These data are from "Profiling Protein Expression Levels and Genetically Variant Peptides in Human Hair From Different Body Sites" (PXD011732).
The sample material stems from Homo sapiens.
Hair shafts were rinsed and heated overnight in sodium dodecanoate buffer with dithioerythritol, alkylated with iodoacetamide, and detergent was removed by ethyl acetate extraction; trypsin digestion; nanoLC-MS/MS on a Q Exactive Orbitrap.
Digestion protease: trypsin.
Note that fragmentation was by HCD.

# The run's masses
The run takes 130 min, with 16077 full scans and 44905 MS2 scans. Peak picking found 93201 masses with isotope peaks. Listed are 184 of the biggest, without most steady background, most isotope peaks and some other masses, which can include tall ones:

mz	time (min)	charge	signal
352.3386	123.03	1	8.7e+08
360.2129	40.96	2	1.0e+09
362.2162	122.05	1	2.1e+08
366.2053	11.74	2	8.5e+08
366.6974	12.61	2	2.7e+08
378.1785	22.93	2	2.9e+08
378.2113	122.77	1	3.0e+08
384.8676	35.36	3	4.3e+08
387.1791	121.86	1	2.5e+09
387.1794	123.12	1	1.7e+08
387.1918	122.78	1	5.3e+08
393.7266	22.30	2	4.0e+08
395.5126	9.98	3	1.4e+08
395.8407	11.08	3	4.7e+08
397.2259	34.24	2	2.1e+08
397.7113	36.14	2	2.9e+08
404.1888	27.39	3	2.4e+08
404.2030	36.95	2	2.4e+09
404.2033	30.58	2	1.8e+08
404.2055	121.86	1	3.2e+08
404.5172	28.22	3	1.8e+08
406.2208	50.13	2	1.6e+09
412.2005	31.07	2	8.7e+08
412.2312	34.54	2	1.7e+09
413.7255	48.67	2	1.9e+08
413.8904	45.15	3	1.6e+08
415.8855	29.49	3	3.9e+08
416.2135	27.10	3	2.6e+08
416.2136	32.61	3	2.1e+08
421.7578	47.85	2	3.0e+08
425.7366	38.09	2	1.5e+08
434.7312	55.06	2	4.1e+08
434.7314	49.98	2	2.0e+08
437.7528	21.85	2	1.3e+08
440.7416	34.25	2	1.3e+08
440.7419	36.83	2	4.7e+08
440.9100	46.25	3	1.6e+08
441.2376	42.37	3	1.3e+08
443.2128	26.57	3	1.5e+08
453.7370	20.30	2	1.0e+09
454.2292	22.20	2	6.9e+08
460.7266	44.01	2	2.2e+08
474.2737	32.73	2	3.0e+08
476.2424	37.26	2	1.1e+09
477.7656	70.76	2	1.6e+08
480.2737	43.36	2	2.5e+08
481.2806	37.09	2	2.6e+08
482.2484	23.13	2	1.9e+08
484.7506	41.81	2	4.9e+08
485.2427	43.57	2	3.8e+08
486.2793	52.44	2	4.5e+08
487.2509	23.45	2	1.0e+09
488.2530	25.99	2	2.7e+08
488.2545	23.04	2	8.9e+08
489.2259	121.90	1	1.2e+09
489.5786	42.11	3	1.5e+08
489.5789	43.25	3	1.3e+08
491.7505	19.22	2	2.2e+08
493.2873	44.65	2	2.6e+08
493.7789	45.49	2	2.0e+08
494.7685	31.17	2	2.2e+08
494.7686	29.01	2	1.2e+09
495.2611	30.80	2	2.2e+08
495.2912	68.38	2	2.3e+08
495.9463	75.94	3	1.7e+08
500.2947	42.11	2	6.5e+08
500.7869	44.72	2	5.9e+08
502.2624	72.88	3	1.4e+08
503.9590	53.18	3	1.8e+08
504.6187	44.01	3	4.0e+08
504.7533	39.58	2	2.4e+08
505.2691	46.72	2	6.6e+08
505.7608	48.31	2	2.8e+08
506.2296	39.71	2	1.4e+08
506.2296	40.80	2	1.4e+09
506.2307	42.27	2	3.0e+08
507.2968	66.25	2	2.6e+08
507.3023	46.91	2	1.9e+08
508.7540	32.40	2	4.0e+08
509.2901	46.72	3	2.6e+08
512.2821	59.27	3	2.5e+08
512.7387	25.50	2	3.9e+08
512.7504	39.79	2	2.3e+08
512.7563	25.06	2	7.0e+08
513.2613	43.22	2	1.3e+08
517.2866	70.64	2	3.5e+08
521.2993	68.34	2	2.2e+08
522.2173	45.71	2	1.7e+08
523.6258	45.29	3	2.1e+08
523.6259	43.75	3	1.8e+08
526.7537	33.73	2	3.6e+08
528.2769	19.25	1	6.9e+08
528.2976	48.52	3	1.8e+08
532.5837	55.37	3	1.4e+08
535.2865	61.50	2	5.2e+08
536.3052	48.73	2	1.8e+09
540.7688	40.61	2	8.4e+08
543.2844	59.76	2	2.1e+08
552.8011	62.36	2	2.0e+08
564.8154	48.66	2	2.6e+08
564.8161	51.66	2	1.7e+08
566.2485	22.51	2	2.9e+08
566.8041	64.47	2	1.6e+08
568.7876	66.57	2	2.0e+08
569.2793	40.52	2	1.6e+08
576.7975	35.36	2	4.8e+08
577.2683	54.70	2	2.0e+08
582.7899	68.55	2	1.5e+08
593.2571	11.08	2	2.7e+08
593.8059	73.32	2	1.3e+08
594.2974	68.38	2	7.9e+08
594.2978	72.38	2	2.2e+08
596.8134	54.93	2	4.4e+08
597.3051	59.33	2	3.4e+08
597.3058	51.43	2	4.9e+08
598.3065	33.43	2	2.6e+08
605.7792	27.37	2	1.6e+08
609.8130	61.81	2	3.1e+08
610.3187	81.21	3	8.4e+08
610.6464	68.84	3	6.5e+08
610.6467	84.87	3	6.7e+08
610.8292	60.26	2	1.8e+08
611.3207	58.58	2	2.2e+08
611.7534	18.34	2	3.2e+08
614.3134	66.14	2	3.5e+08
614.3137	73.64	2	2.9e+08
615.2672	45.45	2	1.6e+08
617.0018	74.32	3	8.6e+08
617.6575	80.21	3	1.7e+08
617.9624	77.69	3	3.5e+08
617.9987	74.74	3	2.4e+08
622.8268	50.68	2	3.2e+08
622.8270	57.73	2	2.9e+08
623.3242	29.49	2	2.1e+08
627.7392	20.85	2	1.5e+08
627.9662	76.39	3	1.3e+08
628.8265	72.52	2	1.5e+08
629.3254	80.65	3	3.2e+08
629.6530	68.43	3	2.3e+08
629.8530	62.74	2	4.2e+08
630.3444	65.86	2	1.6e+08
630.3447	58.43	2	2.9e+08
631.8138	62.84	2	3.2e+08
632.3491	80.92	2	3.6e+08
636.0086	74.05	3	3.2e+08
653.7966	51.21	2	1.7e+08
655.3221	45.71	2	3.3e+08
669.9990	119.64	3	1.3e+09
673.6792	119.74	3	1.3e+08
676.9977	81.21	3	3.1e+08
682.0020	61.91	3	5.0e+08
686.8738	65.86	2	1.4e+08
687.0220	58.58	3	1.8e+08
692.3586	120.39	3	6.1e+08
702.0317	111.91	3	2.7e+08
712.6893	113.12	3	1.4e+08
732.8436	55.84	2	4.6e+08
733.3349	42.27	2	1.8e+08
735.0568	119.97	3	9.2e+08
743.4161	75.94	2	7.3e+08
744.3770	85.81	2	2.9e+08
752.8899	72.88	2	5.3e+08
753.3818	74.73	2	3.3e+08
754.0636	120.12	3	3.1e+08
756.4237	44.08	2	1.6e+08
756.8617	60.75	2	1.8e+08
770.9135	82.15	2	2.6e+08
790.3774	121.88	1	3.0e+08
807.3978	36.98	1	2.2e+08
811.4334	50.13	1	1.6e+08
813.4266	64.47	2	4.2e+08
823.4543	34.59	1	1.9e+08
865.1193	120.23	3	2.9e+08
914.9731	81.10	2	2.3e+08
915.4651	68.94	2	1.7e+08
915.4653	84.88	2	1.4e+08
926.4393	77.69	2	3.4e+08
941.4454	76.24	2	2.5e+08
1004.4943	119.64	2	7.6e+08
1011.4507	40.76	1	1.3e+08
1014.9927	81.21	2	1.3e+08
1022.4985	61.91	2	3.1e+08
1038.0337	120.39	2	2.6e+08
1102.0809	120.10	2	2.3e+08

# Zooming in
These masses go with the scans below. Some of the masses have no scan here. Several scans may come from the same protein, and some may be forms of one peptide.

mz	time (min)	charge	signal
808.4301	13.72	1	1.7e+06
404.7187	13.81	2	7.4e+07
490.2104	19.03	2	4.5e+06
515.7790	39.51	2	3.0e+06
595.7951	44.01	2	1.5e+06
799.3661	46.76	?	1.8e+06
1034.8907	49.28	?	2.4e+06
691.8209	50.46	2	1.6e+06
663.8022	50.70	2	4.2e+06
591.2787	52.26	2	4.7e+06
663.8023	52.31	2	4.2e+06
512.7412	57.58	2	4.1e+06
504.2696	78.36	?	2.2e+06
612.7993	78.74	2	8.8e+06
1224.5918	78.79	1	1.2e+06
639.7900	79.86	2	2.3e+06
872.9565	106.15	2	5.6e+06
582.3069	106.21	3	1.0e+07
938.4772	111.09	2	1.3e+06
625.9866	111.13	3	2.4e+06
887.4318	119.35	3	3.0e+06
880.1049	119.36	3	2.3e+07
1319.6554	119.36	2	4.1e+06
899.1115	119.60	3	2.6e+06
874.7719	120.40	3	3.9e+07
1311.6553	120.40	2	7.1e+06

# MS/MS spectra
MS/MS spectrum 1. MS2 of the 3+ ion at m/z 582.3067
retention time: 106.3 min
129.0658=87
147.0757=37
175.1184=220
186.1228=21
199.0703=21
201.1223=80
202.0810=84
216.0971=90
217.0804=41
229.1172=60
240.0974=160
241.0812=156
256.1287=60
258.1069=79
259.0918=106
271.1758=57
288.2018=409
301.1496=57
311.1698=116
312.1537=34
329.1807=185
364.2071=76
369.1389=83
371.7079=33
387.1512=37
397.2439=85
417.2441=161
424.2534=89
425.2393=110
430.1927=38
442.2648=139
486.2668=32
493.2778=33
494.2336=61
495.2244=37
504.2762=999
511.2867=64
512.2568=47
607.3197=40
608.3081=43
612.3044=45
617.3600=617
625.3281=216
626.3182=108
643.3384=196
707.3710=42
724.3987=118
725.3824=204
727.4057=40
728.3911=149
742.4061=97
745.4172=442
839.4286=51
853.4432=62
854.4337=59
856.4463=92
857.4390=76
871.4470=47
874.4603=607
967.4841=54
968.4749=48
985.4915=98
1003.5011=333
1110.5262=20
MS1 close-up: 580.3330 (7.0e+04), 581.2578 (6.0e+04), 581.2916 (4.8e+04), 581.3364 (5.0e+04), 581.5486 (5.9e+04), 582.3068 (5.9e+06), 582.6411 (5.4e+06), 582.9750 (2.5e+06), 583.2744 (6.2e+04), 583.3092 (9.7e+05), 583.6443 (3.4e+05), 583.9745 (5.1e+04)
Proposed peptides:
1. QSLISNVEEQLSEIR - very high, 99%
From: Keratin, type I cuticular Ha8 (KRT38, O76015) (or a close relative)
Annotated peaks:
175.1184	y1
199.0703	b2-NH3
201.1223	int SL
202.0810	int SN
216.0971	b2
217.0804	int SE
229.1172	int VE
240.0974	int EQ-H2O
241.0812	int EE-H2O
258.1069	int EQ
259.0918	int EE
271.1758	y2-NH3
288.2018	y2
301.1496	int SNV
311.1698	b3-H2O
312.1537	b3-NH3
329.1807	b3
364.2071	y6-H2O++
369.1389	int EEQ-H2O
387.1512	int EEQ
417.2441	y3
424.2534	b4-H2O
425.2393	b4-NH3
430.1927	int SNVE
442.2648	b4
486.2668	y4-H2O
504.2762	y4
511.2867	b5-H2O
617.3600	y5
625.3281	b6-H2O
626.3182	b6-NH3
643.3384	b6
724.3987	b7-H2O
725.3824	b7-NH3
727.4057	y6-H2O
728.3911	y6-NH3
742.4061	b7
745.4172	y6
853.4432	b8-H2O
856.4463	y7-H2O
857.4390	y7-NH3
871.4470	b8
874.4603	y7
985.4915	y8-H2O
1003.5011	y8

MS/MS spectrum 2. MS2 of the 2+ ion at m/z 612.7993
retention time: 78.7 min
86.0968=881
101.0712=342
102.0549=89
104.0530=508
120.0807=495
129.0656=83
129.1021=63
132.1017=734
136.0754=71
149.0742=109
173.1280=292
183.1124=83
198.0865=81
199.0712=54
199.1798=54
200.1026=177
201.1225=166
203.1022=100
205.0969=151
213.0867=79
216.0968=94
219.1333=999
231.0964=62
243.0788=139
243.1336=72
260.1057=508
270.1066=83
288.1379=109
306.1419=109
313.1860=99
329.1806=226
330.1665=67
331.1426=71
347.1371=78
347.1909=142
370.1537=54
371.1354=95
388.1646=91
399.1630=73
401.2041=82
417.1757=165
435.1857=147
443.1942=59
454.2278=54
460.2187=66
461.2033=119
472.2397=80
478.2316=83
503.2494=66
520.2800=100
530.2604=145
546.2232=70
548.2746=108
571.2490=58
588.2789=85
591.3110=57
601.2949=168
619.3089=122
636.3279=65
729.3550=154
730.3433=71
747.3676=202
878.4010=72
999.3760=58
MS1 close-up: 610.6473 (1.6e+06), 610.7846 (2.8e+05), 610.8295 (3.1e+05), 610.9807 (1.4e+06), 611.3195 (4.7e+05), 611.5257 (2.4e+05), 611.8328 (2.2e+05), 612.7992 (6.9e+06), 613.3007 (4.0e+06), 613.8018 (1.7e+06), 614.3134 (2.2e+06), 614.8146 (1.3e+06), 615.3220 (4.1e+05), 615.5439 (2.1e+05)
Proposed peptides:
1. FGTELAQMQSL - very high, 99%
From: Keratin, type I cuticular Ha8 (KRT38, O76015) (or a close relative)
Annotated peaks:
86.0968	immonium L/I
101.0712	immonium Q
102.0549	immonium E
104.0530	immonium M
120.0807	immonium F
132.1017	y1
198.0865	int QS-H2O
200.1026	int AQ
201.1225	y2-H2O
203.1022	int TE-CO
205.0969	b2
213.0867	int TE-H2O
216.0968	int QS
219.1333	y2
231.0964	int TE
243.1336	int EL
260.1057	int QM
288.1379	b3-H2O
306.1419	b3
313.1860	int LAQ
329.1806	y3-H2O
330.1665	y3-NH3
331.1426	int AQM
347.1371	int MQS
347.1909	y3
388.1646	int QMQ
401.2041	int GTEL
417.1757	b4-H2O
435.1857	b4
460.2187	y4-H2O
461.2033	y4-NH3
478.2316	y4
530.2604	b5-H2O
548.2746	b5
588.2789	y5-H2O
591.3110	a6
601.2949	b6-H2O
619.3089	b6
729.3550	b7-H2O
730.3433	b7-NH3
747.3676	b7
878.4010	b8

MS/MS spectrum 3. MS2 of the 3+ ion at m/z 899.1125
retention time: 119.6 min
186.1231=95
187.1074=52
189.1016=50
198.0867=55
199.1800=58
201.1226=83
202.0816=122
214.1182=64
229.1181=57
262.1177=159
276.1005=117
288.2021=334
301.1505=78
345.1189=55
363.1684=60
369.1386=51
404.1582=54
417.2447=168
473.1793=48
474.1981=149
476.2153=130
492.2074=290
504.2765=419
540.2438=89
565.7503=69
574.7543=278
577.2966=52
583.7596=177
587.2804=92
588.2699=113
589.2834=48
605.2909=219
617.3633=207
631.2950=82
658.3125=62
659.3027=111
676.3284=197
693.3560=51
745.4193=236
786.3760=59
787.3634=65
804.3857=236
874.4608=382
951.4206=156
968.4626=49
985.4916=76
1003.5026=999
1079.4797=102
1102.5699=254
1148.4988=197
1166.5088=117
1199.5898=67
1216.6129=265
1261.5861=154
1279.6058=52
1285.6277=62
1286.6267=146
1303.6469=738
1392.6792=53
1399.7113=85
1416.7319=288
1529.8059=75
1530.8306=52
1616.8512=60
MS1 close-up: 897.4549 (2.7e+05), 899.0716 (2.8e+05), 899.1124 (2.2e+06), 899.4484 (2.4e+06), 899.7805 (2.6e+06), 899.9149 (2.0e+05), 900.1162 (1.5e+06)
Proposed peptides: no peptide assigned

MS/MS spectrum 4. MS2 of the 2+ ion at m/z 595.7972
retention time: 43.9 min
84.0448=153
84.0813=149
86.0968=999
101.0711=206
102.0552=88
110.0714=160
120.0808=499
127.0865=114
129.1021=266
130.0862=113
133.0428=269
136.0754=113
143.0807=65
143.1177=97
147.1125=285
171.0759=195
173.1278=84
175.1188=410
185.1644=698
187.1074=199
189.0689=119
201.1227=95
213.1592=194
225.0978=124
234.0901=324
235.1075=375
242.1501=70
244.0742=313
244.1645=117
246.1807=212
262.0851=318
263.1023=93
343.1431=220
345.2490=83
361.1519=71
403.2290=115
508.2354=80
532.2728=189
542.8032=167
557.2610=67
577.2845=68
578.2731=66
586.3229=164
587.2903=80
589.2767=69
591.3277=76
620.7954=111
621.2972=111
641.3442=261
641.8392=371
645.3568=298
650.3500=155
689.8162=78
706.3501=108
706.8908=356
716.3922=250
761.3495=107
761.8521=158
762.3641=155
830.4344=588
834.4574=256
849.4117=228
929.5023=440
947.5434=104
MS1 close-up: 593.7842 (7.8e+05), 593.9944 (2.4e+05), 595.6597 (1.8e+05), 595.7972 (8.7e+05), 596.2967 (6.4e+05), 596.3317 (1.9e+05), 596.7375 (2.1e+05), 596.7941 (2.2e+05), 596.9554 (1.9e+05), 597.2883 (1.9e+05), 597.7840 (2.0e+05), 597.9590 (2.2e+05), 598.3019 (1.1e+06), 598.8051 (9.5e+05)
Proposed peptides:
1. C(+57.02)TVNALEVER - very high, 99%
From: Keratin, type I cuticular Ha8 (KRT38, O76015) (or a close relative)
Annotated peaks:
84.0448	immonium E-H2O
86.0968	immonium L/I
102.0552	immonium E
133.0428	a1
175.1188	y1
234.0901	a2
244.0742	b2-H2O
262.0851	b2
343.1431	b3-H2O
361.1519	b3
403.2290	y3
532.2728	y4
645.3568	y5
716.3922	y6
830.4344	y7
929.5023	y8

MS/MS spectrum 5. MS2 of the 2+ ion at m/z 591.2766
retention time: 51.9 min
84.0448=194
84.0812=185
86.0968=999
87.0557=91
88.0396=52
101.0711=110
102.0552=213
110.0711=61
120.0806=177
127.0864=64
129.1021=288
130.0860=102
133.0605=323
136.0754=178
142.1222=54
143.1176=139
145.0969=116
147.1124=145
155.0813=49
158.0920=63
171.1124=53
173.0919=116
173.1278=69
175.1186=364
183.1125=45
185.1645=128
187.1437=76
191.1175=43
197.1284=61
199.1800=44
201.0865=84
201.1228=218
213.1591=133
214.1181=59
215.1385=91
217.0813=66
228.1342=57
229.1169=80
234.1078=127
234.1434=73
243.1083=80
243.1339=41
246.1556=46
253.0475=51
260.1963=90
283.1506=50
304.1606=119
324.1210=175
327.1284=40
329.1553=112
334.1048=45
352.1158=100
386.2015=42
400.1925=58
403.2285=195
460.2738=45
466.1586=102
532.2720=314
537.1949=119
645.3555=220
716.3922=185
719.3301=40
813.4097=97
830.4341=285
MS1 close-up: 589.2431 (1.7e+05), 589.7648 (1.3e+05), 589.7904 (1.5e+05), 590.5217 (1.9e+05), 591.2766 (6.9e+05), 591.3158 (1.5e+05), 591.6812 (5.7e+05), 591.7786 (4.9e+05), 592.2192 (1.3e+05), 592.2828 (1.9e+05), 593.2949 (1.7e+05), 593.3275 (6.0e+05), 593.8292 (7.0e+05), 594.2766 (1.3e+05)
Compared with scan 4, the neutral mass is about 9.04 Da lighter. The peaks in common include that scan's y1, y3, y4, y5, y6 and y7. Shifted by that mass: scan 4's b2 to 253.0475, b3 to 352.1158.
Proposed peptides:
1. C(+47.98)TVNALEVER - high, 85%
From: Keratin, type I cuticular Ha8 (KRT38, O76015) (or a close relative)
Annotated peaks:
84.0448	immonium E-H2O
86.0968	immonium L/I
87.0557	immonium N
102.0552	immonium E
158.0920	y1-NH3
173.1278	int TV-CO
175.1186	y1
183.1125	int TV-H2O
201.1228	int TV
214.1181	int VN
215.1385	int LE-CO
229.1169	int EV
243.1339	int LE
253.0475	b2
304.1606	y2
324.1210	a3
334.1048	b3-H2O
352.1158	b3
386.2015	y3-NH3
403.2285	y3
466.1586	b4
532.2720	y4
537.1949	b5
645.3555	y5
716.3922	y6
813.4097	y7-NH3
830.4341	y7

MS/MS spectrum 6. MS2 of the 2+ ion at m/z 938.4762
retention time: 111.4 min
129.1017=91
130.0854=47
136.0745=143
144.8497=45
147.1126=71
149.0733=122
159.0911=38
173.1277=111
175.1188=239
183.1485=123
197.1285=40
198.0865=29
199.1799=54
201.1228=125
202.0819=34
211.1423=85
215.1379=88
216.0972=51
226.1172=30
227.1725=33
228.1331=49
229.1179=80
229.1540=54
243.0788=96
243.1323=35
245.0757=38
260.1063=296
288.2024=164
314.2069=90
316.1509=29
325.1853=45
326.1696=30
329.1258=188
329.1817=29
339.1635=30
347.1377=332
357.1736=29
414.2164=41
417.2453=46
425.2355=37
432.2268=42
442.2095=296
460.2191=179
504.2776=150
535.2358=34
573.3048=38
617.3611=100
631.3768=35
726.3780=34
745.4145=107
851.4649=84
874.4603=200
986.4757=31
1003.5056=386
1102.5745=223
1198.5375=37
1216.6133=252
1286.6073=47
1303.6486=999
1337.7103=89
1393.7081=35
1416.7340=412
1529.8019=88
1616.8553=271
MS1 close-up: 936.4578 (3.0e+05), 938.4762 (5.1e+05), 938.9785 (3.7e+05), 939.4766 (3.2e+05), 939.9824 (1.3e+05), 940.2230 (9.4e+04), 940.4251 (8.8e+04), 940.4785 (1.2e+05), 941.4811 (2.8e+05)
Against scan 1, this peptide measures about 131.04 Da heavier. Shared peaks include scan 1's y1, y2, y3, y4, y5, y6, y7 and y8. Shifted by that mass: that scan's b2 to 347.1377 (b3 here), b3 to 460.2191 (b4 here), b4 to 573.3048 (b5 here).
Proposed peptides:
1. MQSLISNVEEQLSEIR - very high, 99%
From: Keratin, type I cuticular Ha8 (KRT38, O76015) (or a close relative)
Annotated peaks:
173.1277	int SL-CO
175.1188	y1
198.0865	int QS-H2O
201.1228	int SL
202.0819	int SN
215.1379	int EI-CO
216.0972	int QS
229.1179	int VE
243.0788	b2-NH3
243.1323	int EI
260.1063	b2
288.2024	y2
314.2069	int SLI
329.1258	b3-H2O
329.1817	int QSL
347.1377	b3
417.2453	y3
432.2268	a4
442.2095	b4-H2O
460.2191	b4
504.2776	y4
573.3048	b5
617.3611	y5
745.4145	y6
874.4603	y7
986.4757	y8-NH3
1003.5056	y8
1102.5745	y9
1216.6133	y10
1303.6486	y11
1416.7340	y12
1529.8019	y13
1616.8553	y14

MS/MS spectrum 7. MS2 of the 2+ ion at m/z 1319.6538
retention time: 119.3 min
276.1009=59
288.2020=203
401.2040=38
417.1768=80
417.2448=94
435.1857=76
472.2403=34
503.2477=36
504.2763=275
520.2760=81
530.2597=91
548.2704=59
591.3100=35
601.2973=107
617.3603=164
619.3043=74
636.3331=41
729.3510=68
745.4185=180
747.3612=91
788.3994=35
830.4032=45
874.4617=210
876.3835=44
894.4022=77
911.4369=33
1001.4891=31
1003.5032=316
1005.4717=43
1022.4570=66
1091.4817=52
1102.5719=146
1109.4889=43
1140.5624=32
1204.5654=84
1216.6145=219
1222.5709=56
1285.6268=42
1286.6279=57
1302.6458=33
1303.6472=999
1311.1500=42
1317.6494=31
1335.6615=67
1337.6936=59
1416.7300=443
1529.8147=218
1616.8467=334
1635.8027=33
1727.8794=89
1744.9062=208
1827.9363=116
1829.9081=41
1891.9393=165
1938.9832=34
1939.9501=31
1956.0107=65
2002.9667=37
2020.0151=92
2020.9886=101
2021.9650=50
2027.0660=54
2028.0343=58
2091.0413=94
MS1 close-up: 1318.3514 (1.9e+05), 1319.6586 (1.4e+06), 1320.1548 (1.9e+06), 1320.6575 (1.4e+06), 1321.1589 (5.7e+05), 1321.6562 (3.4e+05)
Relative to scan 6, this peptide measures about 762.36 Da heavier. Recurring here: scan 6's y7, y8, y9, y10, y11, y12, y13 and y14. Shifted by that mass: scan 6's b2 to 1022.4570 (b9 here), b3 to 1109.4889 (b10 here), b4 to 1222.5709 (b11 here), b5 to 1335.6615 (b12 here).
Proposed peptides:
1. FGTELAQM(+15.99)QSLISNVEEQLSEIR - very high, 99%
From: Keratin, type I cuticular Ha8 (KRT38, O76015) (or a close relative)
Annotated peaks:
276.1009	int QM(+15.99)
288.2020	y2
401.2040	int GTEL
417.1768	b4-H2O
417.2448	y3
435.1857	b4
504.2763	y4
520.2760	a5
530.2597	b5-H2O
548.2704	b5
591.3100	a6
601.2973	b6-H2O
617.3603	y5
619.3043	b6
729.3510	b7-H2O
745.4185	y6
747.3612	b7
830.4032	b8-CH4SO
874.4617	y7
876.3835	b8-H2O
894.4022	b8
1001.4891	y17-H2O++
1003.5032	y8
1022.4570	b9
1091.4817	b10-H2O
1102.5719	y9
1109.4889	b10
1204.5654	b11-H2O
1216.6145	y10
1222.5709	b11
1285.6268	y11-H2O
1286.6279	y11-NH3
1303.6472	y11
1311.1500	precursor-NH3++
1317.6494	b12-H2O
1335.6615	b12
1416.7300	y12
1529.8147	y13
1616.8467	y14
1635.8027	b15
1727.8794	y15-NH3
1744.9062	y15
1827.9363	y16-CH4SO
1891.9393	y16
1956.0107	y17-CH4SO
2002.9667	y17-NH3
2020.0151	y17
2091.0413	y18

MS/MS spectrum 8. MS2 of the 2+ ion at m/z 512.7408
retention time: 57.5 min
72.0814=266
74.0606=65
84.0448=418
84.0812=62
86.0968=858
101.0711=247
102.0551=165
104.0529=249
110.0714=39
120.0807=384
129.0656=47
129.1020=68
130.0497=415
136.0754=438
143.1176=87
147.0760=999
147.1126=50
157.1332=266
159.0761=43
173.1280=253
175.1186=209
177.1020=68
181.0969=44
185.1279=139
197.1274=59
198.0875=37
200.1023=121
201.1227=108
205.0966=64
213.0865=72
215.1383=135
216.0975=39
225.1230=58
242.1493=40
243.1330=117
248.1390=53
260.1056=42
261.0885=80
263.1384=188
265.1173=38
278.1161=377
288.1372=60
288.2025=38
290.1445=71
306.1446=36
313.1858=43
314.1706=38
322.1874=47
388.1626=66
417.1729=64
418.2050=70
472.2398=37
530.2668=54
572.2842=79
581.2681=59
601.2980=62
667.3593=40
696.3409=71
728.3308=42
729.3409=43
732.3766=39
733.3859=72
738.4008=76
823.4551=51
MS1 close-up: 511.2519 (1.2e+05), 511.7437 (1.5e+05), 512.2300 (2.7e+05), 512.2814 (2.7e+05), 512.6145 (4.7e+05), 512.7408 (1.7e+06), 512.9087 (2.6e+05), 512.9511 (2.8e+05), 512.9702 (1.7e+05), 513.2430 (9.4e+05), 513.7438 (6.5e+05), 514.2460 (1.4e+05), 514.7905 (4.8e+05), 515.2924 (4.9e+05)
Compared with scan 2, this peptide measures about 200.12 Da lighter. The peaks in common include scan 2's b2 and b3. Shifted by that mass: scan 2's y3 to 147.0760 (y1 here), y4 to 278.1161 (y2 here).
Proposed peptides:
1. FGTELAQMQ - high, 95%
From: Keratin, type I cuticular Ha8 (KRT38, O76015) (or a close relative)
Annotated peaks:
74.0606	immonium T
84.0448	immonium E-H2O
86.0968	immonium L/I
101.0711	immonium Q
102.0551	immonium E
104.0529	immonium M
120.0807	immonium F
129.0656	y1-H2O
130.0497	y1-NH3
147.0760	y1
157.1332	int LA-CO
159.0761	int GT
177.1020	a2
185.1279	int LA
200.1023	int AQ
205.0966	b2
215.1383	int EL-CO
225.1230	int EL-H2O
243.1330	int EL
260.1056	y2-H2O
261.0885	y2-NH3
278.1161	y2
288.1372	b3-H2O
306.1446	b3
313.1858	int LAQ
314.1706	int ELA
388.1626	y3-H2O
417.1729	b4-H2O
530.2668	b5-H2O
601.2980	b6-H2O

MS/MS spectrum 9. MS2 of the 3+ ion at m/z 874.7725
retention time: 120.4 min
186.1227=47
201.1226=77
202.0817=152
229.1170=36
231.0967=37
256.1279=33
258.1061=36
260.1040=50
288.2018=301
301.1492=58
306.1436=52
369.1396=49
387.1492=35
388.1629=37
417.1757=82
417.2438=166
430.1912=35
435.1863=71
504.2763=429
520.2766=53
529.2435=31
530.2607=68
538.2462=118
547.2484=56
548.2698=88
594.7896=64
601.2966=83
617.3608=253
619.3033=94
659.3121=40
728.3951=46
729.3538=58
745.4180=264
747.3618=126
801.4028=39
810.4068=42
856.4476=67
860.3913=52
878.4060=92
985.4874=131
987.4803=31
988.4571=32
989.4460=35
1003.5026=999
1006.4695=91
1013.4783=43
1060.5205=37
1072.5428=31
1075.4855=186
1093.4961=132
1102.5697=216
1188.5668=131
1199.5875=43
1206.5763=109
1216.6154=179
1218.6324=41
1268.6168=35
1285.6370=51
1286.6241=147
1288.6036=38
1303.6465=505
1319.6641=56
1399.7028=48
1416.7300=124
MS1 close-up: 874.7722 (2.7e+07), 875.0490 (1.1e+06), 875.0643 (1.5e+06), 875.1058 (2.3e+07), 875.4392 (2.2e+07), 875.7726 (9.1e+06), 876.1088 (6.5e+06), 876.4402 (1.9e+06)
Against scan 7, the neutral mass is about 16.00 Da lighter. Shared peaks include scan 7's y4, y5, y6, y8, y9, y10, y11 and y12. Shifted by that mass: that scan's b8 to 878.4060, b9 to 1006.4695, b10 to 1093.4961, b11 to 1206.5763, b12 to 1319.6641.
Proposed peptides:
1. FGTELAQMQSLISNVEEQLSEIR - very high, 99%
From: Keratin, type I cuticular Ha8 (KRT38, O76015) (or a close relative)
Annotated peaks:
201.1226	int SL
202.0817	int SN
229.1170	int VE
231.0967	int TE
258.1061	int EQ
260.1040	int QM
288.2018	y2
301.1492	int SNV
306.1436	b3
369.1396	int EEQ-H2O
387.1492	int EEQ
388.1629	int QMQ
417.1757	b4-H2O
417.2438	y3
430.1912	int SNVE
435.1863	b4
504.2763	y4
520.2766	a5
530.2607	b5-H2O
548.2698	b5
601.2966	b6-H2O
617.3608	y5
619.3033	b6
728.3951	y6-NH3
729.3538	b7-H2O
745.4180	y6
747.3618	b7
856.4476	y7-H2O
860.3913	b8-H2O
878.4060	b8
985.4874	y8-H2O
988.4571	b9-H2O
989.4460	b9-NH3
1003.5026	y8
1006.4695	b9
1075.4855	b10-H2O
1093.4961	b10
1102.5697	y9
1188.5668	b11-H2O
1199.5875	y10-NH3
1206.5763	b11
1216.6154	y10
1285.6370	y11-H2O
1286.6241	y11-NH3
1303.6465	y11
1319.6641	b12
1399.7028	y12-NH3
1416.7300	y12

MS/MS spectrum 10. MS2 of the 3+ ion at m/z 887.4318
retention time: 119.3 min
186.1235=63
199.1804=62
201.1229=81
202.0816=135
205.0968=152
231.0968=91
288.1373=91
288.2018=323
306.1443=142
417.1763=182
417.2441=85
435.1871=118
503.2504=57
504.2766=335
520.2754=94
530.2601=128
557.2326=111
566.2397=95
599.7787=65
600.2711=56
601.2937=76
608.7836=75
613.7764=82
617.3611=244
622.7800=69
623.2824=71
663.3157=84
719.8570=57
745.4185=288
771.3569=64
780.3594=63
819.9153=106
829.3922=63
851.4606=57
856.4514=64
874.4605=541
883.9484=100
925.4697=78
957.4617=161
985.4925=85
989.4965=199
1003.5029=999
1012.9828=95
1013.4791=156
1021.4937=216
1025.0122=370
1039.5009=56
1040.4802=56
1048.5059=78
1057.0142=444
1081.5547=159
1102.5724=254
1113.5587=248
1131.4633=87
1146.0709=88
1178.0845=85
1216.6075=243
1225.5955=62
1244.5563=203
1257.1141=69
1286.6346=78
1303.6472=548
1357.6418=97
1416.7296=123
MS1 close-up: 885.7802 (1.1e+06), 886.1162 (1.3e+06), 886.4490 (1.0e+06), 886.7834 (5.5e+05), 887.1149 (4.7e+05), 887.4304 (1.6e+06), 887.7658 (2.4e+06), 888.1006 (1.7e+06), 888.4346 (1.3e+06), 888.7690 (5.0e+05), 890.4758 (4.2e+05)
Proposed peptides: no reliable match

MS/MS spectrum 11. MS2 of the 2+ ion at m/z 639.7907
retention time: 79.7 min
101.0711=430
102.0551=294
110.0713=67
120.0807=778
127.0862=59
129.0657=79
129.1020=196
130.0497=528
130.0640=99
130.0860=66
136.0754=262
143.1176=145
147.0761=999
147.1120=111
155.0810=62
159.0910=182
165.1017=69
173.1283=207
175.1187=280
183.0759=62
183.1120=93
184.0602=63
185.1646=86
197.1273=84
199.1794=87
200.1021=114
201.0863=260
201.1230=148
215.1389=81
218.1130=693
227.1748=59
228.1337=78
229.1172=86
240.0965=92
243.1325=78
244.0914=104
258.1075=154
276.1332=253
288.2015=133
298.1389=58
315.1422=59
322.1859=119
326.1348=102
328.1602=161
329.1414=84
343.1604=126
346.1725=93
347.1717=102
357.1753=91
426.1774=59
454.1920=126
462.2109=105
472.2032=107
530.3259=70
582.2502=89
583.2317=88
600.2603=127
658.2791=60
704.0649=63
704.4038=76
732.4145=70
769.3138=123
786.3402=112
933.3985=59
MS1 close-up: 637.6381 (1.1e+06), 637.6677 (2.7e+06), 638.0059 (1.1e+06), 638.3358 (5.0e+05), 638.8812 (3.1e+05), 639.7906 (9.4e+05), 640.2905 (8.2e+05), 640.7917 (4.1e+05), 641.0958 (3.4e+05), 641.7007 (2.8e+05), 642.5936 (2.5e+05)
Proposed peptides:
1. QDVEQWFQAQ - very high, 99%
From: Keratin, type I cuticular Ha8 (KRT38, O76015) (or a close relative)
Annotated peaks:
101.0711	a1
102.0551	immonium E
120.0807	immonium F
129.0657	y1-H2O
130.0497	y1-NH3
147.0761	y1
159.0910	immonium W
200.1021	y2-H2O
201.0863	y2-NH3
201.1230	int VE-CO
218.1130	y2
229.1172	int VE
240.0965	int EQ-H2O
244.0914	b2
258.1075	int EQ
276.1332	int FQ
315.1422	int QW
326.1348	b3-NH3
328.1602	y3-H2O
329.1414	y3-NH3
343.1604	b3
346.1725	y3
347.1717	int FQA
357.1753	int VEQ
454.1920	b4-H2O
462.2109	int QWF
472.2032	b4
582.2502	b5-H2O
583.2317	b5-NH3
600.2603	b5
769.3138	b6-NH3
786.3402	b6

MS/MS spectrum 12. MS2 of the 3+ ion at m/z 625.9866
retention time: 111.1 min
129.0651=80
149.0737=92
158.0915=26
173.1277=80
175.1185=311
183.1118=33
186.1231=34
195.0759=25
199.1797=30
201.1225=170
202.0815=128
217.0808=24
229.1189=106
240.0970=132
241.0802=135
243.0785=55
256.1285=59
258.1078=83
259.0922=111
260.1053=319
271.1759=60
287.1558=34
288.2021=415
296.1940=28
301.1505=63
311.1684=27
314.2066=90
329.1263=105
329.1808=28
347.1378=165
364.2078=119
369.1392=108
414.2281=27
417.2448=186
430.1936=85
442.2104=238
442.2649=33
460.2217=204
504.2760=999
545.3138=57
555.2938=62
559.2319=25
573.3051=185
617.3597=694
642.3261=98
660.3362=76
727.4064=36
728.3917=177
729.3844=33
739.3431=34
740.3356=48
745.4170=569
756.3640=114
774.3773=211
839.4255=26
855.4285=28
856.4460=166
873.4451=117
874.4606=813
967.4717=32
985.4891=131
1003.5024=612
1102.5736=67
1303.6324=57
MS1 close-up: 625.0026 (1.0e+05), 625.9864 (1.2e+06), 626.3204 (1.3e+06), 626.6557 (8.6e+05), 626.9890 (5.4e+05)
The same neutral mass as scan 6, in a different charge state and at about the same time. Shared peaks include scan 6's y2, y3, y4, y5, y6, y7, y8 and y9.
Proposed peptides:
1. MQSLISNVEEQLSEIR - very high, 99%
From: Keratin, type I cuticular Ha8 (KRT38, O76015) (or a close relative)
Annotated peaks:
158.0915	y1-NH3
173.1277	int SL-CO
175.1185	y1
183.1118	int SL-H2O
201.1225	int SL
202.0815	int SN
217.0808	int SE
229.1189	int VE
240.0970	int EQ-H2O
241.0802	int EE-H2O
243.0785	b2-NH3
258.1078	int EQ
259.0922	int EE
260.1053	b2
271.1759	y2-NH3
288.2021	y2
296.1940	int SLI-H2O
301.1505	int SNV
311.1684	int QSL-H2O
314.2066	int SLI
329.1263	b3-H2O
329.1808	int QSL
347.1378	b3
364.2078	y6-H2O++
417.2448	y3
430.1936	int SNVE
442.2104	b4-H2O
442.2649	int QSLI
460.2217	b4
504.2760	y4
545.3138	a5
555.2938	b5-H2O
573.3051	b5
617.3597	y5
642.3261	b6-H2O
660.3362	b6
727.4064	y6-H2O
728.3917	y6-NH3
745.4170	y6
756.3640	b7-H2O
774.3773	b7
855.4285	b8-H2O
856.4460	y7-H2O
873.4451	b8
874.4606	y7
985.4891	y8-H2O
1003.5024	y8
1102.5736	y9

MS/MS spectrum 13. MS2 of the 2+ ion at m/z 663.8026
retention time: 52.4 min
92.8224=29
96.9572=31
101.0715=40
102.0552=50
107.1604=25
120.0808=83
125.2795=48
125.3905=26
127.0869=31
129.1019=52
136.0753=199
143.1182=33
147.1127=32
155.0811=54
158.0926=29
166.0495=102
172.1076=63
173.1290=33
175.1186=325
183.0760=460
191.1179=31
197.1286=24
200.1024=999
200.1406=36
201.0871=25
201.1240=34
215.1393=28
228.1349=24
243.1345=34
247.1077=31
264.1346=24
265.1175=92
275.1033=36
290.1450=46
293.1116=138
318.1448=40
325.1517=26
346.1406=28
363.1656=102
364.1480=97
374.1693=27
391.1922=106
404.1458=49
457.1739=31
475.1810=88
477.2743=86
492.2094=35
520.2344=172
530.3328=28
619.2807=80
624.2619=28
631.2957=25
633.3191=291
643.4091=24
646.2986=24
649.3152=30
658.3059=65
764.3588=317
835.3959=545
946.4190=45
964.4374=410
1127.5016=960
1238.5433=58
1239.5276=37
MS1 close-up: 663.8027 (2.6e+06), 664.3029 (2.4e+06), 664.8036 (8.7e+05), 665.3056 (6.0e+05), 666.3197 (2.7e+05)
Proposed peptides:
1. AQYEAMLETN(+0.98)R - very high, 99%
From: Keratin, type I cuticular Ha8 (KRT38, O76015) (or a close relative)
Annotated peaks:
101.0715	immonium Q
102.0552	immonium E
136.0753	immonium Y
158.0926	y1-NH3
172.1076	a2
175.1186	y1
183.0760	b2-NH3
200.1024	b2
201.0871	int EA
215.1393	int LE-CO
243.1345	int LE
265.1175	int YE-CO
275.1033	int YE-H2O
290.1450	y2
293.1116	int YE
346.1406	b3-NH3
363.1656	b3
364.1480	int YEA
374.1693	y3-NH3
391.1922	y3
475.1810	b4-NH3
492.2094	b4
520.2344	y4
619.2807	y10-H2O++
633.3191	y5
764.3588	y6
835.3959	y7
946.4190	y8-H2O
964.4374	y8
1127.5016	y9
1238.5433	y10-NH3

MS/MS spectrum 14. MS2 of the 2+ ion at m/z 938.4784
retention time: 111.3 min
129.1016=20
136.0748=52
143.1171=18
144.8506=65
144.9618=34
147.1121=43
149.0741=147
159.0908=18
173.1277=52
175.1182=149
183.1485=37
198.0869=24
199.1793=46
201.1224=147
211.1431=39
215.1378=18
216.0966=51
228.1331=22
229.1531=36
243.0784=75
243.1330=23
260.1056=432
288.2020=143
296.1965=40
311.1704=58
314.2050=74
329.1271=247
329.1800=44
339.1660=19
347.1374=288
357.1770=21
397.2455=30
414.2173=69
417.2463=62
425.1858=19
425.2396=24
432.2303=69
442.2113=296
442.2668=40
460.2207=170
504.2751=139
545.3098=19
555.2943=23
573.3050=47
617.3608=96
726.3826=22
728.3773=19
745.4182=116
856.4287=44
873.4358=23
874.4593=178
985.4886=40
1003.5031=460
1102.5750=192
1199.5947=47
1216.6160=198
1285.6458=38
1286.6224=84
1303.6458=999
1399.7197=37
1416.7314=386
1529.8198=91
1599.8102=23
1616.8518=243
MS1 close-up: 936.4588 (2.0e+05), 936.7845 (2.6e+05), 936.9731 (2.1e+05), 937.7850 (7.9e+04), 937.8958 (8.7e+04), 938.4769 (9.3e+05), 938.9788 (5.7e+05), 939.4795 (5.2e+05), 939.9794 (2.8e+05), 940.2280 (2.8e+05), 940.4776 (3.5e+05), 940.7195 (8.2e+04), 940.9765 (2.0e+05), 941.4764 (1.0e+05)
Same neutral mass as scan 12, at another charge and at about the same time. Recurring here: scan 12's y2, y3, y4, y5, y6, y7, y8 and y9.
Proposed peptides:
1. MQSLISNVEEQLSEIR - very high, 99%
From: Keratin, type I cuticular Ha8 (KRT38, O76015) (or a close relative)
Annotated peaks:
173.1277	int SL-CO
175.1182	y1
198.0869	int QS-H2O
201.1224	int SL
215.1378	int EI-CO
216.0966	int QS
243.0784	b2-NH3
243.1330	int EI
260.1056	b2
288.2020	y2
296.1965	int SLI-H2O
311.1704	int QSL-H2O
314.2050	int SLI
329.1271	b3-H2O
329.1800	int QSL
347.1374	b3
417.2463	y3
442.2113	b4-H2O
442.2668	int QSLI
460.2207	b4
504.2751	y4
545.3098	a5
555.2943	b5-H2O
573.3050	b5
617.3608	y5
745.4182	y6
856.4287	b8-NH3
874.4593	y7
985.4886	y8-H2O
1003.5031	y8
1102.5750	y9
1199.5947	y10-NH3
1216.6160	y10
1285.6458	y11-H2O
1286.6224	y11-NH3
1303.6458	y11
1416.7314	y12
1529.8198	y13
1599.8102	y14-NH3
1616.8518	y14

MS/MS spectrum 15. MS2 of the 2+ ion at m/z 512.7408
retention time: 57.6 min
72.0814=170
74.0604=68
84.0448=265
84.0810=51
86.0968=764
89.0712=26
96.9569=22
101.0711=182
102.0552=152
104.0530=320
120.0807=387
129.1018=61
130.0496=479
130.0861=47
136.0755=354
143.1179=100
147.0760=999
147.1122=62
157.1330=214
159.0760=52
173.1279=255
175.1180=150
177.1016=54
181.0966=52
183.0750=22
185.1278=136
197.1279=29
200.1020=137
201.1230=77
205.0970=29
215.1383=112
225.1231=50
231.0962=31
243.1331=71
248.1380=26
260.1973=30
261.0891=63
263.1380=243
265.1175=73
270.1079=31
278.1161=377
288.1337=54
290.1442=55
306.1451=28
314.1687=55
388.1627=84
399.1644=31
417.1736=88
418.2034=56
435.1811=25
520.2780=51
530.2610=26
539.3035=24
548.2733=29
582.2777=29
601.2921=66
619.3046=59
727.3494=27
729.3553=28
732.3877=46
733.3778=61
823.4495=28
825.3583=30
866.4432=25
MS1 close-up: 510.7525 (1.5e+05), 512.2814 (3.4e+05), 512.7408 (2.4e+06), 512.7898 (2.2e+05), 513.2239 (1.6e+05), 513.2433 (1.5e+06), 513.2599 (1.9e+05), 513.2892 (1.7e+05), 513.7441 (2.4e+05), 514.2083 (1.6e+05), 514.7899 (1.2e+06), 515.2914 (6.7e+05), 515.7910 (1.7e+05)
Same precursor as scan 8 and at about the same time. Shared peaks include scan 8's b2, b3, y1 and y2.
Proposed peptides:
1. FGTELAQMQ - very high, 99%
From: Keratin, type I cuticular Ha8 (KRT38, O76015) (or a close relative)
Annotated peaks:
74.0604	immonium T
84.0448	immonium E-H2O
86.0968	immonium L/I
101.0711	immonium Q
102.0552	immonium E
104.0530	immonium M
120.0807	immonium F
130.0496	y1-NH3
147.0760	y1
157.1330	int LA-CO
159.0760	int GT
177.1016	a2
185.1278	int LA
200.1020	int AQ
205.0970	b2
215.1383	int EL-CO
225.1231	int EL-H2O
231.0962	int TE
243.1331	int EL
261.0891	y2-NH3
278.1161	y2
288.1337	b3-H2O
306.1451	b3
314.1687	int ELA
388.1627	y3-H2O
417.1736	b4-H2O
435.1811	b4
520.2780	a5
530.2610	b5-H2O
548.2733	b5
601.2921	b6-H2O
619.3046	b6
729.3553	b7-H2O

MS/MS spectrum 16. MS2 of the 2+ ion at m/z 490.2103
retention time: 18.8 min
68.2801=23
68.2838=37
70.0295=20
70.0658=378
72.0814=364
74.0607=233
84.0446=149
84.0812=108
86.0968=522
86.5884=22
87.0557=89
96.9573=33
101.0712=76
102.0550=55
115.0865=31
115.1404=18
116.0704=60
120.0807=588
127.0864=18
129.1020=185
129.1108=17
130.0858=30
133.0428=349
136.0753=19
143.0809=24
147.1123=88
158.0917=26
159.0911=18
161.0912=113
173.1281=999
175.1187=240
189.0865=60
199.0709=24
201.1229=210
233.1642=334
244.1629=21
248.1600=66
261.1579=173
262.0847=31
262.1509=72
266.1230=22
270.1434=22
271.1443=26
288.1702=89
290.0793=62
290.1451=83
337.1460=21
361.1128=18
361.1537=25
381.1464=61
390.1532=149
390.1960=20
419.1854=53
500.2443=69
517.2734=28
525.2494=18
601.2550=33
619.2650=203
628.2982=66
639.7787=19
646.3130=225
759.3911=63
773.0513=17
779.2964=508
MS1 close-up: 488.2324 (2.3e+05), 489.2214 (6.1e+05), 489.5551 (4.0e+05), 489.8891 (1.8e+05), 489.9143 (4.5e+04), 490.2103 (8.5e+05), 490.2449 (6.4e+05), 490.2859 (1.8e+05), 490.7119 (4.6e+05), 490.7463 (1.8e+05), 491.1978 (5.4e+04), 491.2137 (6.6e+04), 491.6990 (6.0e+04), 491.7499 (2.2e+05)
Proposed peptides:
1. SLC(+57.02)EAEDR - high, 95%
From: Keratin, type I cuticular Ha8 (KRT38, O76015) (or a close relative)
Annotated peaks:
84.0446	immonium E-H2O
86.0968	immonium L/I
102.0550	immonium E
133.0428	immonium C(cam)
158.0917	y1-NH3
173.1281	a2
175.1187	y1
201.1229	b2
290.1451	y2
361.1537	b3
381.1464	y6-H2O++
390.1532	y6++
419.1854	y3
601.2550	y5-H2O
619.2650	y5
779.2964	y6

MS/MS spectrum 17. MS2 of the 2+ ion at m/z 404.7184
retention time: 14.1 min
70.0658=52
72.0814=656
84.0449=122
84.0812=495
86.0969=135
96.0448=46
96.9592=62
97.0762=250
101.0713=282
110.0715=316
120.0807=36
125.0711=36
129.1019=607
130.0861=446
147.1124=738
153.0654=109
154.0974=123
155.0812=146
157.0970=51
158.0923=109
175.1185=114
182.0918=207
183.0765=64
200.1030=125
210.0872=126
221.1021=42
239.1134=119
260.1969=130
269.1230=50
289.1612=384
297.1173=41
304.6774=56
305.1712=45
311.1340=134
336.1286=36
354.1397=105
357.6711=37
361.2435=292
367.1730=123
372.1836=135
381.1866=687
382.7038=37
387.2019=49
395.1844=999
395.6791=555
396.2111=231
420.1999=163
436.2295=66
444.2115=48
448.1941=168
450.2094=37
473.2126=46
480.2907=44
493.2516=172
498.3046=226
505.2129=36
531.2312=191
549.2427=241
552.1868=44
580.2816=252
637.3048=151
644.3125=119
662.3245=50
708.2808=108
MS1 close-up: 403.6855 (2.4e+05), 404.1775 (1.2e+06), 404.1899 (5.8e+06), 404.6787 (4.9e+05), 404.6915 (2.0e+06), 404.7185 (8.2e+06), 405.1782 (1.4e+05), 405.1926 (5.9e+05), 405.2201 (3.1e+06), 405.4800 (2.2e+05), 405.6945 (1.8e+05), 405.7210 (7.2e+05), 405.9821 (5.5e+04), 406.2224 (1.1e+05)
Proposed peptides:
1. (-17.03)-QAQHTLK - very high, 99%
From: Keratin, type I cuticular Ha8 (KRT38, O76015) (or a close relative)
Annotated peaks:
84.0449	a1
84.0812	immonium K-NH3
86.0969	immonium L/I
101.0713	immonium Q
110.0715	immonium H
129.1019	y1-H2O
130.0861	y1-NH3
147.1124	y1
155.0812	a2
183.0765	b2
260.1969	y2
304.6774	y5-H2O++
305.1712	y5-NH3++
311.1340	b3
361.2435	y3
367.1730	int QHT
396.2111	precursor-NH3++
420.1999	a4
448.1941	b4
480.2907	y4-H2O
498.3046	y4
531.2312	b5-H2O
549.2427	b5
644.3125	b6-H2O
662.3245	b6

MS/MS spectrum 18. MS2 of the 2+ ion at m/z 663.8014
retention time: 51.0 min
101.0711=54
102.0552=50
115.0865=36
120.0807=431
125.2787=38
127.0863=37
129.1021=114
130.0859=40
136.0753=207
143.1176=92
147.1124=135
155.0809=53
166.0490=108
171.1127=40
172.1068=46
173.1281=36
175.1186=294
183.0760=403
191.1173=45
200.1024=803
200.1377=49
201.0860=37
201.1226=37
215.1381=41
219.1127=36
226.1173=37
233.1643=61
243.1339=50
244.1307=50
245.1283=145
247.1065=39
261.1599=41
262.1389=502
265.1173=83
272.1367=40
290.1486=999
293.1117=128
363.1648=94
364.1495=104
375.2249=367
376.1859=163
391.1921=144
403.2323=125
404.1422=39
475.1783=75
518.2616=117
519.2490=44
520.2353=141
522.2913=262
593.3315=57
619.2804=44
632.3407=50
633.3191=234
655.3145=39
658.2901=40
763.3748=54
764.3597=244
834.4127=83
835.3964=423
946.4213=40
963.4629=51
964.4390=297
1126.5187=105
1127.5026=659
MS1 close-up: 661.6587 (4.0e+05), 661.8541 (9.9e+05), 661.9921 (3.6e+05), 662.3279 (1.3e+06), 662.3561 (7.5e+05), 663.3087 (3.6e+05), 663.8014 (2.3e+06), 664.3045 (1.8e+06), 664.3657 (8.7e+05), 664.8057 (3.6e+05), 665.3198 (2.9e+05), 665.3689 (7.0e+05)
Same precursor as scan 13. Shared peaks include scan 13's y2, y3, y4, y5, y6, y7, y8 and y9.
Proposed peptides:
1. AQYEAMLETN(+0.98)R - high, 95%
From: Keratin, type I cuticular Ha8 (KRT38, O76015) (or a close relative)
Annotated peaks:
101.0711	immonium Q
102.0552	immonium E
136.0753	immonium Y
172.1068	a2
175.1186	y1
183.0760	b2-NH3
200.1024	b2
201.0860	int EA
215.1381	int LE-CO
243.1339	int LE
265.1173	int YE-CO
272.1367	y2-H2O
290.1486	y2
293.1117	int YE
363.1648	b3
364.1495	int YEA
391.1921	y3
475.1783	b4-NH3
520.2353	y4
619.2804	y10-H2O++
633.3191	y5
764.3597	y6
835.3964	y7
946.4213	y8-H2O
964.4390	y8
1127.5026	y9

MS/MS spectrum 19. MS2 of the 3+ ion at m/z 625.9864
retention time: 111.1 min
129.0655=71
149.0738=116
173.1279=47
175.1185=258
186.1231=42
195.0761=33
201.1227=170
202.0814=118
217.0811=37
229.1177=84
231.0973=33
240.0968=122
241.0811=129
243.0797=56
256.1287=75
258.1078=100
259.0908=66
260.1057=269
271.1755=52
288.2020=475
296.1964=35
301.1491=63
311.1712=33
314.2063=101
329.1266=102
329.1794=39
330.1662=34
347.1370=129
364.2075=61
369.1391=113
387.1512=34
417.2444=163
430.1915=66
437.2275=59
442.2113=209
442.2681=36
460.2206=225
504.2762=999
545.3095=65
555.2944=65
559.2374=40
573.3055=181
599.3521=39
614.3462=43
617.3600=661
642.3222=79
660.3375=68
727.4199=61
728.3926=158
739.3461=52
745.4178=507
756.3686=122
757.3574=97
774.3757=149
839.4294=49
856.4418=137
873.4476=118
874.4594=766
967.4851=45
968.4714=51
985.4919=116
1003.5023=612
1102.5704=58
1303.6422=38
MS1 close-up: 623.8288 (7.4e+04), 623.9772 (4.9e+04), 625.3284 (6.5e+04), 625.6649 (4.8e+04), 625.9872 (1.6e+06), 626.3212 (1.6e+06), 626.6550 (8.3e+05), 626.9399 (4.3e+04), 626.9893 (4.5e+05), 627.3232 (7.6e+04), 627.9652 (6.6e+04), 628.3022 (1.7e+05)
Same neutral mass as scan 6, at another charge and at about the same time. Shared peaks include that scan's y3, y4, y5, y6, y7, y8, y9 and y11.
Proposed peptides:
1. MQSLISNVEEQLSEIR - very high, 99%
From: Keratin, type I cuticular Ha8 (KRT38, O76015) (or a close relative)
Annotated peaks:
173.1279	int SL-CO
175.1185	y1
201.1227	int SL
202.0814	int SN
217.0811	int SE
229.1177	int VE
231.0973	int EE-CO
240.0968	int EQ-H2O
241.0811	int EE-H2O
243.0797	b2-NH3
258.1078	int EQ
259.0908	int EE
260.1057	b2
271.1755	y2-NH3
288.2020	y2
296.1964	int SLI-H2O
301.1491	int SNV
311.1712	int QSL-H2O
314.2063	int SLI
329.1266	b3-H2O
329.1794	int QSL
330.1662	int LSE
347.1370	b3
364.2075	y6-H2O++
369.1391	int EEQ-H2O
387.1512	int EEQ
417.2444	y3
430.1915	int SNVE
442.2113	b4-H2O
442.2681	int QSLI
460.2206	b4
504.2762	y4
545.3095	a5
555.2944	b5-H2O
573.3055	b5
599.3521	y5-H2O
617.3600	y5
642.3222	b6-H2O
660.3375	b6
728.3926	y6-NH3
745.4178	y6
756.3686	b7-H2O
757.3574	b7-NH3
774.3757	b7
856.4418	y7-H2O
873.4476	b8
874.4594	y7
985.4919	y8-H2O
1003.5023	y8
1102.5704	y9
1303.6422	y11

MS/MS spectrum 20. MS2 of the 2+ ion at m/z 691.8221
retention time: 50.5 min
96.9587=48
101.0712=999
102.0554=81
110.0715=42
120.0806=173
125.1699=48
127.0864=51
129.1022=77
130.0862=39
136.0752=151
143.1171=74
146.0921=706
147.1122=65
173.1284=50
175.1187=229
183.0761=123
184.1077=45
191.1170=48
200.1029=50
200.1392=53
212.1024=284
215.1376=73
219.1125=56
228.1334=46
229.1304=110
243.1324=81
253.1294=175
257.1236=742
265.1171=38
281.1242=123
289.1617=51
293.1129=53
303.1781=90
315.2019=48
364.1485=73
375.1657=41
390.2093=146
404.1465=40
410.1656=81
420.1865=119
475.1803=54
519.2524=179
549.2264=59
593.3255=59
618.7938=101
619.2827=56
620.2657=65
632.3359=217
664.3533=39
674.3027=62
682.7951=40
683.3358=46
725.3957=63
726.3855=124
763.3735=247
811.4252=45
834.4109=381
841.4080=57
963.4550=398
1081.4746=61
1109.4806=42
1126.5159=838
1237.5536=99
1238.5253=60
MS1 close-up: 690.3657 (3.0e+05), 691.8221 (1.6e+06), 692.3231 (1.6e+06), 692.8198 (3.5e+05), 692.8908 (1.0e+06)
Proposed peptides:
1. (+57.02)-AQYEAMLETNR - moderate, 75%
From: Keratin, type I cuticular Ha8 (KRT38, O76015) (or a close relative), if the peptide is right
Annotated peaks:
101.0712	a1
102.0554	immonium E
136.0752	immonium Y
175.1187	y1
215.1376	int LE-CO
229.1304	a2
243.1324	int LE
257.1236	b2
265.1171	int YE-CO
289.1617	y2
293.1129	int YE
364.1485	int YEA
390.2093	y3
420.1865	b3
519.2524	y4
549.2264	b4
619.2827	y10-NH3++
620.2657	b5
632.3359	y5
763.3735	y6
834.4109	y7
963.4550	y8
1109.4806	y9-NH3
1126.5159	y9
1237.5536	y10-NH3

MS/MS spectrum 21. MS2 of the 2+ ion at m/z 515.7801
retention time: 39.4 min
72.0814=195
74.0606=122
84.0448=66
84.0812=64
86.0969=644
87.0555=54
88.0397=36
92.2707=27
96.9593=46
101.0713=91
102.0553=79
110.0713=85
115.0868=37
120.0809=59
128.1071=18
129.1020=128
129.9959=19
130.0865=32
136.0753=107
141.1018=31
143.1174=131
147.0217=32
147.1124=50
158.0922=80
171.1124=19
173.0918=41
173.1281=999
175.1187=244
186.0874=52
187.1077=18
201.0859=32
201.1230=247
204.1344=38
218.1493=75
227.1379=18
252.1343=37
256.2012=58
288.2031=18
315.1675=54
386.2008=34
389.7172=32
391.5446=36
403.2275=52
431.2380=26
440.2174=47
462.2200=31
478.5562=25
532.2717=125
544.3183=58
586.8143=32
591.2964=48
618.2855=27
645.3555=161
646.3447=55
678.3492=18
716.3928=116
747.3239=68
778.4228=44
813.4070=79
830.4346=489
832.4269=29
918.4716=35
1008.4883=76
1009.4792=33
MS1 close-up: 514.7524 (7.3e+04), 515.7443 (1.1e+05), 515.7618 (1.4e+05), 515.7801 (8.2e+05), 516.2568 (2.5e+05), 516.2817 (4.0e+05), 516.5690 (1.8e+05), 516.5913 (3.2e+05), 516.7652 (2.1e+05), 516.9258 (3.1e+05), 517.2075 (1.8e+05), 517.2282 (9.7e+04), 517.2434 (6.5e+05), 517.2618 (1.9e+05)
Compared with scan 4, the neutral mass is about 160.03 Da lighter. The peaks in common include that scan's y1, y3, y4, y5, y6 and y7. Moved by the same mass: that scan's b3 to 201.1230 (b2 here).
Proposed peptides:
1. TVNALEVER - very high, 99%
From: Keratin, type I cuticular Ha8 (KRT38, O76015) (or a close relative)
Annotated peaks:
72.0814	immonium V
74.0606	a1
84.0448	immonium E-H2O
86.0969	immonium L/I
87.0555	immonium N
102.0553	immonium E
158.0922	y1-NH3
173.1281	a2
175.1187	y1
186.0874	int NA
201.1230	b2
315.1675	b3
386.2008	b4
403.2275	y3
532.2717	y4
645.3555	y5
716.3928	y6
813.4070	y7-NH3
830.4346	y7

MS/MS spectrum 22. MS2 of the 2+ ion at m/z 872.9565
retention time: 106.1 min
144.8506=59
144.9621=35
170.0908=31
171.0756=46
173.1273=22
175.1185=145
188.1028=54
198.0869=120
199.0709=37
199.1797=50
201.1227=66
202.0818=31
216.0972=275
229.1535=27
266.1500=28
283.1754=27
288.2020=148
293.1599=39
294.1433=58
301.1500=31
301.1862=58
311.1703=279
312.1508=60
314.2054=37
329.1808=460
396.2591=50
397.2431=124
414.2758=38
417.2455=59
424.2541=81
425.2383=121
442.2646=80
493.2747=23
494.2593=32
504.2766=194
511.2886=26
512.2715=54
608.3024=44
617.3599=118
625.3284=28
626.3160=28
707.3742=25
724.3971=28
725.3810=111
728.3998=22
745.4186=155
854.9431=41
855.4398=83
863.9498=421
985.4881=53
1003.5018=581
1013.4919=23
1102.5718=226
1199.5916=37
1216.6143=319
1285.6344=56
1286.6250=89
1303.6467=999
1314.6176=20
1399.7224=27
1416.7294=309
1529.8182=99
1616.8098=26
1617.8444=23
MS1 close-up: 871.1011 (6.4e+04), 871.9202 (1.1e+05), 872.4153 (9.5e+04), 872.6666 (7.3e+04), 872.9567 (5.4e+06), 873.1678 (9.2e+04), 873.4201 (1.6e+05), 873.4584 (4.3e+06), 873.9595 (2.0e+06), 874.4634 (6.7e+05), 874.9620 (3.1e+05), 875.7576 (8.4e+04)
The same neutral mass as scan 1, in a different charge state and at about the same time. Shared peaks include scan 1's b4, y1, y2, y3, y4, y5, y6 and y8.
Proposed peptides:
1. QSLISNVEEQLSEIR - very high, 99%
From: Keratin, type I cuticular Ha8 (KRT38, O76015) (or a close relative)
Annotated peaks:
173.1273	int SL-CO
175.1185	y1
188.1028	a2
198.0869	b2-H2O
199.0709	b2-NH3
201.1227	int SL
202.0818	int SN
216.0972	b2
288.2020	y2
301.1500	int SNV
301.1862	a3
311.1703	b3-H2O
312.1508	b3-NH3
314.2054	int SLI
329.1808	b3
417.2455	y3
424.2541	b4-H2O
425.2383	b4-NH3
442.2646	b4
504.2766	y4
511.2886	b5-H2O
512.2715	b5-NH3
617.3599	y5
625.3284	b6-H2O
626.3160	b6-NH3
724.3971	b7-H2O
725.3810	b7-NH3
745.4186	y6
863.9498	precursor-H2O++
985.4881	y8-H2O
1003.5018	y8
1102.5718	y9
1199.5916	y10-NH3
1216.6143	y10
1285.6344	y11-H2O
1286.6250	y11-NH3
1303.6467	y11
1416.7294	y12
1529.8182	y13

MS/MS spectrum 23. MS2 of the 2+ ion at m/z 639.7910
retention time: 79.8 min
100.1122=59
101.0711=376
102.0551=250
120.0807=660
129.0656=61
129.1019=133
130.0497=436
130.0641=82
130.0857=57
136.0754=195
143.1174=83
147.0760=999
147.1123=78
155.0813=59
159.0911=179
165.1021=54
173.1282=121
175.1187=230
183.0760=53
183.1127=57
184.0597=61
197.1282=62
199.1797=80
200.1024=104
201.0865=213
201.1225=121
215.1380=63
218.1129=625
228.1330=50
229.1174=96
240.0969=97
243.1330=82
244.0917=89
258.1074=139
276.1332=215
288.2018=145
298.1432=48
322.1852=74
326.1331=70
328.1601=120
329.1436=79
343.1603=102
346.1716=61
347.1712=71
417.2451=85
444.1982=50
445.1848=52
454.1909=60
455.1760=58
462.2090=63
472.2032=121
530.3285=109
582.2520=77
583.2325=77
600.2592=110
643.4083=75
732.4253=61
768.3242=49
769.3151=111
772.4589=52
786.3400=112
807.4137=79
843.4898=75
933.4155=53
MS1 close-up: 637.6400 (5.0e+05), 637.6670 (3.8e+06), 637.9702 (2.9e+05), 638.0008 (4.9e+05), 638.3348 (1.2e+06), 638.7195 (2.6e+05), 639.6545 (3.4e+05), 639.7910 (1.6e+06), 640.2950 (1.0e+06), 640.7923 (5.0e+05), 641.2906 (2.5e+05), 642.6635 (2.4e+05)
The same precursor as scan 11 and at about the same time. Recurring here: scan 11's b2, b3, b4, b5, b6, y1, y2 and y3.
Proposed peptides:
1. QDVEQWFQAQ - very high, 99%
From: Keratin, type I cuticular Ha8 (KRT38, O76015) (or a close relative)
Annotated peaks:
101.0711	a1
102.0551	immonium E
120.0807	immonium F
129.0656	y1-H2O
130.0497	y1-NH3
147.0760	y1
159.0911	immonium W
200.1024	y2-H2O
201.0865	y2-NH3
201.1225	int VE-CO
218.1129	y2
229.1174	int VE
240.0969	int EQ-H2O
244.0917	b2
258.1074	int EQ
276.1332	int FQ
326.1331	b3-NH3
328.1601	y3-H2O
329.1436	y3-NH3
343.1603	b3
346.1716	y3
347.1712	int FQA
454.1909	b4-H2O
455.1760	b4-NH3
462.2090	int QWF
472.2032	b4
582.2520	b5-H2O
583.2325	b5-NH3
600.2592	b5
768.3242	b6-H2O
769.3151	b6-NH3
786.3400	b6
933.4155	b7

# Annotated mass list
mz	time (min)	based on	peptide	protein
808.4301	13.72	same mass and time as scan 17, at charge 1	(-17.03)-QAQHTLK	KRT38 (or a close relative)
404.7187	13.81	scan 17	(-17.03)-QAQHTLK	KRT38 (or a close relative)
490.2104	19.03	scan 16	SLC(+57.02)EAEDR	KRT38 (or a close relative)
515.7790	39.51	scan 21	TVNALEVER	KRT38 (or a close relative)
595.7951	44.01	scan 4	C(+57.02)TVNALEVER	KRT38 (or a close relative)
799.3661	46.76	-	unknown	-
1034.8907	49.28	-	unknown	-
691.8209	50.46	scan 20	(+57.02)-AQYEAMLETNR (uncertain)	KRT38 (or a close relative), if the peptide is right
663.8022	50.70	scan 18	AQYEAMLETN(+0.98)R	KRT38 (or a close relative)
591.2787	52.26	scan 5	C(+47.98)TVNALEVER	KRT38 (or a close relative)
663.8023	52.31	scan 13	AQYEAMLETN(+0.98)R	KRT38 (or a close relative)
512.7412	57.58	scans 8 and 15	FGTELAQMQ	KRT38 (or a close relative)
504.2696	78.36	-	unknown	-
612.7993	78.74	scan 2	FGTELAQMQSL	KRT38 (or a close relative)
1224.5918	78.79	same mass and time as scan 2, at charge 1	FGTELAQMQSL	KRT38 (or a close relative)
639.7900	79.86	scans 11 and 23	QDVEQWFQAQ	KRT38 (or a close relative)
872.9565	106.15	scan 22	QSLISNVEEQLSEIR	KRT38 (or a close relative)
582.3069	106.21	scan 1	QSLISNVEEQLSEIR	KRT38 (or a close relative)
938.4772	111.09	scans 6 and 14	MQSLISNVEEQLSEIR	KRT38 (or a close relative)
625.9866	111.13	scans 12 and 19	MQSLISNVEEQLSEIR	KRT38 (or a close relative)
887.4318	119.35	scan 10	unknown	-
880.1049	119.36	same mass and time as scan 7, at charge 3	FGTELAQM(+15.99)QSLISNVEEQLSEIR	KRT38 (or a close relative)
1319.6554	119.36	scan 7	FGTELAQM(+15.99)QSLISNVEEQLSEIR	KRT38 (or a close relative)
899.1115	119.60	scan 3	unknown	-
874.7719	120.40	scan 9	FGTELAQMQSLISNVEEQLSEIR	KRT38 (or a close relative)
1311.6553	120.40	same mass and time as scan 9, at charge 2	FGTELAQMQSLISNVEEQLSEIR	KRT38 (or a close relative)

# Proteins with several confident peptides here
- Scans 1, 2, 4, 5, 6, 7, 8, 9, 11, 12, 13, 14, 15, 16, 17, 18, 19, 21, 22 and 23: 11 peptides of Keratin, type I cuticular Ha8 (KRT38, O76015). These scans cover residues 278-298, 325-341 and 347-377 of its 456 residues. 5 of the peptides could also come from a close relative. Scan 20 may belong here too.